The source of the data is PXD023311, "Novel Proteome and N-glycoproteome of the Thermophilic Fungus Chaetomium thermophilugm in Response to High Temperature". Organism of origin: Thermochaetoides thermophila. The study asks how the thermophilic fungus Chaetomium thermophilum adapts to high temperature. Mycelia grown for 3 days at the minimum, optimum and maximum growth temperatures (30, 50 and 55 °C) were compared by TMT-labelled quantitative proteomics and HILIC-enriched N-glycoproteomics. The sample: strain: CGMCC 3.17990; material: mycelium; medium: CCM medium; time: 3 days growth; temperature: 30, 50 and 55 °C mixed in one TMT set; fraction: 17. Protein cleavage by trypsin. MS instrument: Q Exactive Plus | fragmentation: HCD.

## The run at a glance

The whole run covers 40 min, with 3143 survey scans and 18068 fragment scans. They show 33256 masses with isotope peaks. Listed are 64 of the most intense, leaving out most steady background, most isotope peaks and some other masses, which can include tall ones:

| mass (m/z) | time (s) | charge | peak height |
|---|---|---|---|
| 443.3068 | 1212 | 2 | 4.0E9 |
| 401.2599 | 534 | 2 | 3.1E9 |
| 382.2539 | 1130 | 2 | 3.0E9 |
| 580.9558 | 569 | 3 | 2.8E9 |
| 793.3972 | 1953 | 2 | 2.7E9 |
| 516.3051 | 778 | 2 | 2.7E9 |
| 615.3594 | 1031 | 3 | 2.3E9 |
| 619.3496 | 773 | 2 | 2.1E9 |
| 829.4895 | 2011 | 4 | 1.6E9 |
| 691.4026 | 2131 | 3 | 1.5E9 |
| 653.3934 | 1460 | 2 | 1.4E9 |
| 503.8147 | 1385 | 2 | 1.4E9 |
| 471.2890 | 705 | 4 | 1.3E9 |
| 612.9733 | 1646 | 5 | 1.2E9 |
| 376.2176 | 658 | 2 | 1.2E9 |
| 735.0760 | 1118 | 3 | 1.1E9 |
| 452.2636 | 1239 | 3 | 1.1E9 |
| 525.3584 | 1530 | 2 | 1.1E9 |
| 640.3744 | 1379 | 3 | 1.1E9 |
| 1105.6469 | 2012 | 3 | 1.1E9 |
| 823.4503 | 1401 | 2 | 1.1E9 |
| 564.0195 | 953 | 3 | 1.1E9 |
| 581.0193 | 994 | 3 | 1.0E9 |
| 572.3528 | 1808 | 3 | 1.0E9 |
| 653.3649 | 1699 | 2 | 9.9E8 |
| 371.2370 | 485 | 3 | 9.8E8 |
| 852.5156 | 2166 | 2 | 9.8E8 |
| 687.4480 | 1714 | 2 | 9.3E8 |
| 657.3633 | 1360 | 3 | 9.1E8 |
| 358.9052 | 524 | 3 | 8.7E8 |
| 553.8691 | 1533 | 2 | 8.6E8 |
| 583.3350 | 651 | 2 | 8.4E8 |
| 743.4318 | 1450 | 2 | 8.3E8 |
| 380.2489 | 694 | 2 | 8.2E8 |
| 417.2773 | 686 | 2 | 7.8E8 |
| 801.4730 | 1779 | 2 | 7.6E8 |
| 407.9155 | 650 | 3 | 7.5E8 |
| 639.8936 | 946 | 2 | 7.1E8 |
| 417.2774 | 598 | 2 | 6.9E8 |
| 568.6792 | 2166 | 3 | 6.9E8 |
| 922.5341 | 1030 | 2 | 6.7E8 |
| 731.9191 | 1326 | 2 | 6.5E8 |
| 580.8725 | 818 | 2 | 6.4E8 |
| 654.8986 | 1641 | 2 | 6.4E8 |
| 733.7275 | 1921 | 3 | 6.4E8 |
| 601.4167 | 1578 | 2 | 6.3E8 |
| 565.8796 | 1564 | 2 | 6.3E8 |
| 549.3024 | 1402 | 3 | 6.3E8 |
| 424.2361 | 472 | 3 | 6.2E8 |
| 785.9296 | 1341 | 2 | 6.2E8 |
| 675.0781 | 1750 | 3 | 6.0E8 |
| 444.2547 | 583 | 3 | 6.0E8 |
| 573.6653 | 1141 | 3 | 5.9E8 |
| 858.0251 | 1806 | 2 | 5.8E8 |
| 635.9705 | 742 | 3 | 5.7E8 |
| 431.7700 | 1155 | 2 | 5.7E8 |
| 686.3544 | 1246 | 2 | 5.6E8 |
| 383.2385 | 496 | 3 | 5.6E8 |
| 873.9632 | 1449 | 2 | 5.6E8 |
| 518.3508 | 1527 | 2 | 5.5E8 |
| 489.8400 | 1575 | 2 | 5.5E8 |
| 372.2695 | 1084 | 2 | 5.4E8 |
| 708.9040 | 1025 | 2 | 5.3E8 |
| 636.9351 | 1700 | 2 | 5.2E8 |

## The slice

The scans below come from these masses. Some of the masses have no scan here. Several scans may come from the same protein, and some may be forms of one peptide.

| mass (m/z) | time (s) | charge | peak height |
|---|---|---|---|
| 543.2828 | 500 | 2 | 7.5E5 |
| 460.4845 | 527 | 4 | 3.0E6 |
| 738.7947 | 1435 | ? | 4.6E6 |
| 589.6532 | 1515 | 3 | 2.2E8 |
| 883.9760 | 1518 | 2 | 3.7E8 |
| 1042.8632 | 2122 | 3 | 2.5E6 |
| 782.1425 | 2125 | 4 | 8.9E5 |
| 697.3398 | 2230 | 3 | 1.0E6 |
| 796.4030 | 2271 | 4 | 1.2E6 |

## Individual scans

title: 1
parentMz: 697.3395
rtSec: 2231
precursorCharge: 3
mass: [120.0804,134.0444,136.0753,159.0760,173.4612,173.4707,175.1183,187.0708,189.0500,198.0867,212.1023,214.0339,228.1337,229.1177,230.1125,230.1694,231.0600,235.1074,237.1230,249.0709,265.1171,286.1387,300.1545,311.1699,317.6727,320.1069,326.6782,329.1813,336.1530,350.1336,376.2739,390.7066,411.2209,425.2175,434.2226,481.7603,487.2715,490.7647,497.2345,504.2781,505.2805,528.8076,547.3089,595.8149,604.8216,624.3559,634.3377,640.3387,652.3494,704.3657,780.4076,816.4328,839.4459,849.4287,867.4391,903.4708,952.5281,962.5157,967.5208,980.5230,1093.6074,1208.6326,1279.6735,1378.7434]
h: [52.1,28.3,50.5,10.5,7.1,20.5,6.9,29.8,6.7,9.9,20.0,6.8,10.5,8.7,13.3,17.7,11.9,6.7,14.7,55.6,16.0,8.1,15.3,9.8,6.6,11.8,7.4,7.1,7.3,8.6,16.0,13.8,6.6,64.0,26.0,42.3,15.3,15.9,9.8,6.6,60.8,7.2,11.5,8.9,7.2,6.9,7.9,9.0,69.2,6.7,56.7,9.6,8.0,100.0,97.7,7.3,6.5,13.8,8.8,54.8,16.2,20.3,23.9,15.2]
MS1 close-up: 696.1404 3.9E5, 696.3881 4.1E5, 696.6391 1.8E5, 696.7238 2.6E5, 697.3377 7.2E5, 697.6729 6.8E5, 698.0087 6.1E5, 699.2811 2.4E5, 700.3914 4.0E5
Plausible peptides: {"(tmt)-SSTFQSIIDAVQTYADD": "99%"}
From: Glucoamylase (CTHT_0002240, G0RZA2, Chaetomium thermophilum)
Explained peaks: y1+ at 134.0444, y2+ at 249.0709, y3+ at 320.1069, b3+ at 505.2805, b4+ at 652.3494, b5+ at 780.4076, b6+ at 867.4391, b7+ at 980.5230, b8+ at 1093.6074, b9+ at 1208.6326, b10+ at 1279.6735, b11+ at 1378.7434, y2-H2O+ at 231.0600, b3-H2O+ at 487.2715, b4-H2O+ at 634.3377, b6-H2O+ at 849.4287, b7-H2O+ at 962.5157, a4+ at 624.3559, a6+ at 839.4459, a7+ at 952.5281, DA-CO internal at 159.0760, DA internal at 187.0708, QT-H2O internal at 212.1023, VQ internal at 228.1337, ID internal at 229.1177, QT internal at 230.1125, YA internal at 235.1074, TY-CO internal at 237.1230, TY internal at 265.1171, DAV internal at 286.1387, IDA internal at 300.1545, QSI-H2O internal at 311.1699, QSI internal at 329.1813, STF internal at 336.1530, YAD internal at 350.1336, immonium F at 120.0804, immonium Y at 136.0753, cleaved tag at 230.1694

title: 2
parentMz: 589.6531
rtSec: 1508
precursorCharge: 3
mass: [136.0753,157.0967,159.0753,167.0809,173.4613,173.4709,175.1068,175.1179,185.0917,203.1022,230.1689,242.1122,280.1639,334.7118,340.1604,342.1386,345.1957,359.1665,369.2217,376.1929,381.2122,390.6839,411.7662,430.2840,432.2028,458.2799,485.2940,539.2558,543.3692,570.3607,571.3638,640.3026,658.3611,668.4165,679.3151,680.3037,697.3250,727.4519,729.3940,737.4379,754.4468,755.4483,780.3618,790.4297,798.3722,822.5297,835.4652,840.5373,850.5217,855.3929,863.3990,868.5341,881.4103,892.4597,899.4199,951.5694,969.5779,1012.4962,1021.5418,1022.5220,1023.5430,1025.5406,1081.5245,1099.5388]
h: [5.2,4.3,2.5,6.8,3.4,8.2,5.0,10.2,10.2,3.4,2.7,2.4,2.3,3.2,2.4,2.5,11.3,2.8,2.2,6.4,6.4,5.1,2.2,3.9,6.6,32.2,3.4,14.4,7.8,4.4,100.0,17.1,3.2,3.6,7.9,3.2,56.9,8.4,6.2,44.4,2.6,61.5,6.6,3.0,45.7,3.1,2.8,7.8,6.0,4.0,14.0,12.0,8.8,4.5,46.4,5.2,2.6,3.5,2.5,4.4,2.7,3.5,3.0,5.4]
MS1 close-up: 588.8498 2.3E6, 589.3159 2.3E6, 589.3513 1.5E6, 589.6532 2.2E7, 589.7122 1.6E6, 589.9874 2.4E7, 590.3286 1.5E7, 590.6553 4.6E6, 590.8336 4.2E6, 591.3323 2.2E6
Plausible peptides: {"(tmt)-DLLPSITTGTYNSR": "99%"}
From: Glucoamylase (CTHT_0002240, G0RZA2, Chaetomium thermophilum)
Explained peaks: y1+ at 175.1179, y3+ at 376.1929, y4+ at 539.2558, y5+ at 640.3026, y6+ at 697.3250, y7+ at 798.3722, y8+ at 899.4199, y9+ at 1012.4962, y10+ at 1099.5388, b1+ at 345.1957, b2+ at 458.2799, b3+ at 571.3638, b4+ at 668.4165, b5+ at 755.4483, b6+ at 868.5341, b7+ at 969.5779, y3-NH3+ at 359.1665, y6-H2O+ at 679.3151, y6-NH3+ at 680.3037, y6-H2O++ at 340.1604, y7-H2O+ at 780.3618, y7-H2O++ at 390.6839, y8-H2O+ at 881.4103, y10-H2O+ at 1081.5245, b5-H2O+ at 737.4379, b6-H2O+ at 850.5217, b7-H2O+ at 951.5694, a2+ at 430.2840, a3+ at 543.3692, a5+ at 727.4519, a6+ at 840.5373, PS-CO internal at 157.0967, TG internal at 159.0753, PS-H2O internal at 167.0809, TT-CO internal at 175.1068, PS internal at 185.0917, TT internal at 203.1022, immonium Y at 136.0753, cleaved tag at 230.1689

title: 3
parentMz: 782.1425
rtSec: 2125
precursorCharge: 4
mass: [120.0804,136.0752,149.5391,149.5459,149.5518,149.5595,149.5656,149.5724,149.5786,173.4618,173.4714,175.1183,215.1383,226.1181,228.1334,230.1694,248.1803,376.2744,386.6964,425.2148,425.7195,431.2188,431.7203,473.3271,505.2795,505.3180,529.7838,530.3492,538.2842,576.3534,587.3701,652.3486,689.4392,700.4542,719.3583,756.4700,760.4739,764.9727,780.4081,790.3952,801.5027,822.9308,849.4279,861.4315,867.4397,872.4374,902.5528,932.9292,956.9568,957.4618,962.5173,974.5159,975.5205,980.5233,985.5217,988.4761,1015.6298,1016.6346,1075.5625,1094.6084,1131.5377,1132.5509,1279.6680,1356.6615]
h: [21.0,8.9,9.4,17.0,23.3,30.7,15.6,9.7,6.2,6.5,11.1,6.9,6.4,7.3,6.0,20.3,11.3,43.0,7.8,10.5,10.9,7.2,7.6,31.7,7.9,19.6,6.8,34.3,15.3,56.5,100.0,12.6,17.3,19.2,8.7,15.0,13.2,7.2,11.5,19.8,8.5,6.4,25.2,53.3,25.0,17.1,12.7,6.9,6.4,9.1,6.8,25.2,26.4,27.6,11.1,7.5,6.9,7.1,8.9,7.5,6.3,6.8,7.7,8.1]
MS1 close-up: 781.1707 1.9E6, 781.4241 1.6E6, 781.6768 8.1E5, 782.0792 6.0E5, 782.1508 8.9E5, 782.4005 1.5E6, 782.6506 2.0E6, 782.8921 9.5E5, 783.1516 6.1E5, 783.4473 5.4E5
Compared with scan 1, the neutral mass is about 1035.54 Da heavier. Shared peaks include that scan's b3+, b4+, b5+, b6+, b7+ and b10+.
Plausible peptides: {"(tmt)-SSTFQSIIDAVQTYADDFM(ox)AIAEK(tmt)": "90%"}
From: Glucoamylase (CTHT_0002240, G0RZA2, Chaetomium thermophilum)
Explained peaks: y1+ at 376.2744, y2+ at 505.3180, y3+ at 576.3534, y4+ at 689.4392, y5+ at 760.4739, b3+ at 505.2795, b4+ at 652.3486, b5+ at 780.4081, b6+ at 867.4397, b7+ at 980.5233, b10+ at 1279.6680, b6-H2O+ at 849.4279, b7-H2O+ at 962.5173, immonium F at 120.0804, immonium Y at 136.0752, cleaved tag at 230.1694

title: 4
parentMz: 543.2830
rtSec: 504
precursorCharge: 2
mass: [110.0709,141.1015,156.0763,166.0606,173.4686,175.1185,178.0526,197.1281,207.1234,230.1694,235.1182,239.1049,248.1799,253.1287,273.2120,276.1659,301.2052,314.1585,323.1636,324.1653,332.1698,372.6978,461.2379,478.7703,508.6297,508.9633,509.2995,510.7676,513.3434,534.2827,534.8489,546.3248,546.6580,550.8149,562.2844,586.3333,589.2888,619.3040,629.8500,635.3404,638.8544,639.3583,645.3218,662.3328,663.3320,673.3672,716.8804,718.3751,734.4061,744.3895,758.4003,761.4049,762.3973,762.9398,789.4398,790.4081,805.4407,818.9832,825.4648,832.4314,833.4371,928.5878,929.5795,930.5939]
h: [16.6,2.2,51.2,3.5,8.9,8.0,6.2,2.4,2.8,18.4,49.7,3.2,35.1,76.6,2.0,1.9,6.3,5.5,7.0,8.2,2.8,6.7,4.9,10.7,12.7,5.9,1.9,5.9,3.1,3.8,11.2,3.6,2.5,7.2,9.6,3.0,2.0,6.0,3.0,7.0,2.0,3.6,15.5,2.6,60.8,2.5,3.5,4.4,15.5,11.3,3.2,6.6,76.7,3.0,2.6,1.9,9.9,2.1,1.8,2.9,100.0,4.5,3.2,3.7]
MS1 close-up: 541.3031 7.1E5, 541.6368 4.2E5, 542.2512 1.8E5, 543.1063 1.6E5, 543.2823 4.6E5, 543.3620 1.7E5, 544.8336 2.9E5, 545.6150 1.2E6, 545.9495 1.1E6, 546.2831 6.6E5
Plausible peptides: {"(tmt)-AC(cam)TTVAPH": "99%"}
From: Glucoamylase (CTHT_0002240, G0RZA2, Chaetomium thermophilum)
Explained peaks: y1+ at 156.0763, y2+ at 253.1287, y3+ at 324.1653, b1+ at 301.2052, b2+ at 461.2379, b3+ at 562.2844, b4+ at 663.3320, b5+ at 762.3973, b6+ at 833.4371, y2-H2O+ at 235.1182, b4-H2O+ at 645.3218, b5-H2O+ at 744.3895, a1+ at 273.2120, a4+ at 635.3404, a5+ at 734.4061, a6+ at 805.4407, prec-H2O++ at 534.2827, immonium H at 110.0709, cleaved tag at 230.1694

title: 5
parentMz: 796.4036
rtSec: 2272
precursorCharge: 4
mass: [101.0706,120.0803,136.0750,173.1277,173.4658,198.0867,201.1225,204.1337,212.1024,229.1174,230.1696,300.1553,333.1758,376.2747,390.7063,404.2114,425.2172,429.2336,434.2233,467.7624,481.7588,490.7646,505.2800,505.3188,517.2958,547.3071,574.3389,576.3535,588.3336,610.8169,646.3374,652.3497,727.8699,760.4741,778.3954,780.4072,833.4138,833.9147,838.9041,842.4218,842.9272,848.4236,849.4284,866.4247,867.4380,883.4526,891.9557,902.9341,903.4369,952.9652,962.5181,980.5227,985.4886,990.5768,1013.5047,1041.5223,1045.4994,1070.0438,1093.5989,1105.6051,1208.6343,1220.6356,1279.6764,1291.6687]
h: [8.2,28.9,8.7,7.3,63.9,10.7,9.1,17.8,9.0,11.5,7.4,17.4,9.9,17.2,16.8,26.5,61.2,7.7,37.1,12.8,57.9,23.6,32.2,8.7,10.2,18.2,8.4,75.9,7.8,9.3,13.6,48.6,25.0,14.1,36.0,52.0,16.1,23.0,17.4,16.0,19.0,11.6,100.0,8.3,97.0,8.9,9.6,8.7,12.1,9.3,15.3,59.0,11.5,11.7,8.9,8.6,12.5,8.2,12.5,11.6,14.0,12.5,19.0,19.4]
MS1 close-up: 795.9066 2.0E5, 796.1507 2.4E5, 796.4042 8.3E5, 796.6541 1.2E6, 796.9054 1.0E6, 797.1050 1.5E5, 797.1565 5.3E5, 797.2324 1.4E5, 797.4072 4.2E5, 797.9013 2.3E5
Plausible peptides: {"(tmt)-SSTFQSIIDAVQTYADD(cam)FM(ox)AIAEK(tmt)": "35%", "(tmt)-SSTFQSIIDAVQTYAD(cam)DFM(ox)AIAEK(tmt)": "35%", "none of these": "30%"}
Localization is not certain.
From: Glucoamylase (CTHT_0002240, G0RZA2, Chaetomium thermophilum), if the peptide is right
Explained peaks (first sequence): y1+ at 376.2747, y2+ at 505.3188, y3+ at 576.3535, y5+ at 760.4741, y12++ at 838.9041, y13++ at 902.9341, y16++ at 1045.4994, b3+ at 505.2800, b4+ at 652.3497, b5+ at 780.4072, b6+ at 867.4380, b7+ at 980.5227, b8+ at 1093.5989, b9+ at 1208.6343, b10+ at 1279.6764, y7-CH4SO+ at 990.5768, y16-CH4SO++ at 1013.5047, b6-H2O+ at 849.4284, b7-H2O+ at 962.5181, SI-CO internal at 173.1277, SI internal at 201.1225, ID internal at 229.1174, IDA internal at 300.1553, SIID internal at 429.2336, immonium Q at 101.0706, immonium F at 120.0803, immonium Y at 136.0750, cleaved tag at 230.1696, y13++ iso1 at 903.4369

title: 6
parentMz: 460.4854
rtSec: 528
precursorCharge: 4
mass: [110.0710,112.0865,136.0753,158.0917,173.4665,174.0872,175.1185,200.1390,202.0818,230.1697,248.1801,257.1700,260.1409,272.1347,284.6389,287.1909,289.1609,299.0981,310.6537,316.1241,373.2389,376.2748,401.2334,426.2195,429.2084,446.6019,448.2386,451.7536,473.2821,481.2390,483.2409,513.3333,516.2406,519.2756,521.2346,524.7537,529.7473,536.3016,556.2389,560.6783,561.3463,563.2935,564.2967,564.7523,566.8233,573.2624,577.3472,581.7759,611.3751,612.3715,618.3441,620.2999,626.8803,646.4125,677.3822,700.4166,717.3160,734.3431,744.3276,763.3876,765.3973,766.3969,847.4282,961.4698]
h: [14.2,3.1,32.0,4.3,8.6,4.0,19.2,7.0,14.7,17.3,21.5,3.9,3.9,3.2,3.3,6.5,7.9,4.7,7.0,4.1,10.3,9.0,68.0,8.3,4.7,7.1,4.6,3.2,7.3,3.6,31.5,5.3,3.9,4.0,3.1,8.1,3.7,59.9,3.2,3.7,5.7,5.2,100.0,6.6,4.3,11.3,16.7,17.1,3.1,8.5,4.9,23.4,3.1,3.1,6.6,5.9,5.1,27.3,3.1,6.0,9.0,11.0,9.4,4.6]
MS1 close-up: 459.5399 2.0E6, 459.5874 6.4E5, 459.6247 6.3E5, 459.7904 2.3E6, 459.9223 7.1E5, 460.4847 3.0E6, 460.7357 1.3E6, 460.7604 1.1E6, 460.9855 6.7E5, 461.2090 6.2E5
Plausible peptides: {"(tmt)-GNYINSNLNHGHNR": "99%"}
From: Glucoamylase (CTHT_0002240, G0RZA2, Chaetomium thermophilum)
Explained peaks: y1+ at 175.1185, y2+ at 289.1609, y3+ at 426.2195, y4+ at 483.2409, y5+ at 620.2999, y5++ at 310.6537, y6+ at 734.3431, y7+ at 847.4282, y8+ at 961.4698, y8++ at 481.2390, y9++ at 524.7537, y10++ at 581.7759, b1+ at 287.1909, b2+ at 401.2334, b3+ at 564.2967, b4+ at 677.3822, y1-NH3+ at 158.0917, y2-NH3+ at 272.1347, y6-NH3+ at 717.3160, y9-NH3++ at 516.2406, y10-NH3++ at 573.2624, a2+ at 373.2389, a3+ at 536.3016, NS-CO internal at 174.0872, NS internal at 202.0818, NSN internal at 316.1241, INSN internal at 429.2084, immonium H at 110.0710, immonium R-NH3 at 112.0865, immonium Y at 136.0753, cleaved tag at 230.1697

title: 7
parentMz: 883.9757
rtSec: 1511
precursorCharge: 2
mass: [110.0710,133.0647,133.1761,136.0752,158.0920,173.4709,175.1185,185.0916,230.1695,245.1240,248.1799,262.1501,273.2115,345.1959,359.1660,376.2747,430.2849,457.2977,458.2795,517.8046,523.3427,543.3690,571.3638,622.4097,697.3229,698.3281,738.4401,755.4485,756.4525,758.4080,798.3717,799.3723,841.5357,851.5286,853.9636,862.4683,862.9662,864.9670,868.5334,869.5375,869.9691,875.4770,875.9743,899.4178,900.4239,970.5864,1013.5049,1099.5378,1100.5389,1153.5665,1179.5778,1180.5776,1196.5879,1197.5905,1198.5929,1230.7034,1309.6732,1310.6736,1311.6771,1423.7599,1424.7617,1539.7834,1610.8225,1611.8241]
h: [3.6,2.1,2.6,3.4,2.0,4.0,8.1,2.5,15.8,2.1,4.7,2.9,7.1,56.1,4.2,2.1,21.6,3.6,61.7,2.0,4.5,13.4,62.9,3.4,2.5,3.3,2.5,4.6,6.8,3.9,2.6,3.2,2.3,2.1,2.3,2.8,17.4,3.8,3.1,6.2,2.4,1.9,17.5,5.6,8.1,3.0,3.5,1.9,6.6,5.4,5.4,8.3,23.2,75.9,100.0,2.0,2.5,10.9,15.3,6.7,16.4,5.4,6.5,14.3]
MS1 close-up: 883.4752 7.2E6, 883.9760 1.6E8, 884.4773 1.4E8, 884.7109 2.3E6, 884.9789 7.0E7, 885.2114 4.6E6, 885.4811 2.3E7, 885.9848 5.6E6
Same neutral mass as scan 2, in a different charge state and at about the same time. The peaks in common include that scan's b3+, b5+, b6+, y1+, y6+, y7+, y8+ and y10+.
Plausible peptides: {"(tmt)-DLLPSITTGTYNSR": "99%"}
From: Glucoamylase (CTHT_0002240, G0RZA2, Chaetomium thermophilum)
Explained peaks: y1+ at 175.1185, y2+ at 262.1501, y6+ at 697.3229, y7+ at 798.3717, y8+ at 899.4178, y10+ at 1099.5378, y11+ at 1196.5879, y12+ at 1309.6732, b1+ at 345.1959, b2+ at 458.2795, b3+ at 571.3638, b5+ at 755.4485, b6+ at 868.5334, y1-NH3+ at 158.0920, y2-NH3+ at 245.1240, y3-NH3+ at 359.1660, a2+ at 430.2849, a3+ at 543.3690, PS internal at 185.0916, immonium Y at 136.0752, cleaved tag at 230.1695

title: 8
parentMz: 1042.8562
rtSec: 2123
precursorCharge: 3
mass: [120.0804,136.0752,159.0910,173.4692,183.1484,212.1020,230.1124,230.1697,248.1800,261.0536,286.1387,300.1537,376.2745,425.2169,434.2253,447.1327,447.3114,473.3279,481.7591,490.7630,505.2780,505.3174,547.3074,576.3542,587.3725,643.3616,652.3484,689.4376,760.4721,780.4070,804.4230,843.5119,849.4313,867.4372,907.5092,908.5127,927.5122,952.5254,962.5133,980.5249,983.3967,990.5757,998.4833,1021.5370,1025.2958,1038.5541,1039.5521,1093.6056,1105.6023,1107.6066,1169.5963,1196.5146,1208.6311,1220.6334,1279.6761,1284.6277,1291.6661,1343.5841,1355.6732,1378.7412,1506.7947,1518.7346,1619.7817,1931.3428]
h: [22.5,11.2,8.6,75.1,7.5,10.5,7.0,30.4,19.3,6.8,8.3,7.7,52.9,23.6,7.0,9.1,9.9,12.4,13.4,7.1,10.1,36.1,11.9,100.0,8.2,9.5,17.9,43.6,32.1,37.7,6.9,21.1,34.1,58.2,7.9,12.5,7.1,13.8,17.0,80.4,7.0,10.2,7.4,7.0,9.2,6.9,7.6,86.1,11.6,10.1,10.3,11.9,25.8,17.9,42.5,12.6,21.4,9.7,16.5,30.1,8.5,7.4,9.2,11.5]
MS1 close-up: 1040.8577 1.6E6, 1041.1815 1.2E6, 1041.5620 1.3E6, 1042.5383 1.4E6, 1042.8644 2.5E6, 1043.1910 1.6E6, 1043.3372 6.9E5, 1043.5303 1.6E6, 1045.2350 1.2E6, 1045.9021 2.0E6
Plausible peptides: {"(tmt)-SSTFQSIIDAVQTYADDFM(ox)AIAEK(tmt) as its M+1 isotope": "85%", "none of these": "15%"}
From: Glucoamylase (CTHT_0002240, G0RZA2, Chaetomium thermophilum)
Explained peaks: y1+ at 376.2745, y2+ at 505.3174, y3+ at 576.3542, y4+ at 689.4376, y5+ at 760.4721, y6+ at 907.5092, y8+ at 1169.5963, y9+ at 1284.6277, y10+ at 1355.6732, y11+ at 1518.7346, y12+ at 1619.7817, b3+ at 505.2780, b4+ at 652.3484, b5+ at 780.4070, b6+ at 867.4372, b7+ at 980.5249, b8+ at 1093.6056, b9+ at 1208.6311, b10+ at 1279.6761, b11+ at 1378.7412, b12+ at 1506.7947, y6-CH4SO+ at 843.5119, y7-CH4SO+ at 990.5757, y8-CH4SO+ at 1105.6023, y9-CH4SO+ at 1220.6334, y10-CH4SO+ at 1291.6661, b6-H2O+ at 849.4313, b7-H2O+ at 962.5133, a7+ at 952.5254, QT-H2O internal at 212.1020, QT internal at 230.1124, DAV internal at 286.1387, IDA internal at 300.1537, immonium F at 120.0804, immonium Y at 136.0752, cleaved tag at 230.1697, y6+ iso1 at 908.5127

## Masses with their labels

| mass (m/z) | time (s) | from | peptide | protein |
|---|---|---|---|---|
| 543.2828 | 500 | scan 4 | (tmt)-AC(cam)TTVAPH | Glucoamylase (G0RZA2) |
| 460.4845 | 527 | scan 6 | (tmt)-GNYINSNLNHGHNR | Glucoamylase (G0RZA2) |
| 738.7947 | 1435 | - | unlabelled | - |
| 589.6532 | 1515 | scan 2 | (tmt)-DLLPSITTGTYNSR | Glucoamylase (G0RZA2) |
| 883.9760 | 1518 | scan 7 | (tmt)-DLLPSITTGTYNSR | Glucoamylase (G0RZA2) |
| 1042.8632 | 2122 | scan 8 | (tmt)-SSTFQSIIDAVQTYADDFM(ox)AIAEK(tmt) as its M+1 isotope | Glucoamylase (G0RZA2) |
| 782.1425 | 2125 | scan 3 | (tmt)-SSTFQSIIDAVQTYADDFM(ox)AIAEK(tmt) | Glucoamylase (G0RZA2) |
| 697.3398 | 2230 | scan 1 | (tmt)-SSTFQSIIDAVQTYADD | Glucoamylase (G0RZA2) |
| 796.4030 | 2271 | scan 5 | (tmt)-SSTFQSIIDAVQTYADD(cam)FM(ox)AIAEK(tmt) (only a guess) | Glucoamylase (G0RZA2), if the peptide is right |

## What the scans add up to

- Scans 1, 2, 3, 4, 6, 7 and 8: 5 peptides of Glucoamylase (CTHT_0002240, G0RZA2, Chaetomium thermophilum). These scans cover residues 279-286, 299-312 and 424-461 of its 667 residues. Scan 5 may belong here too.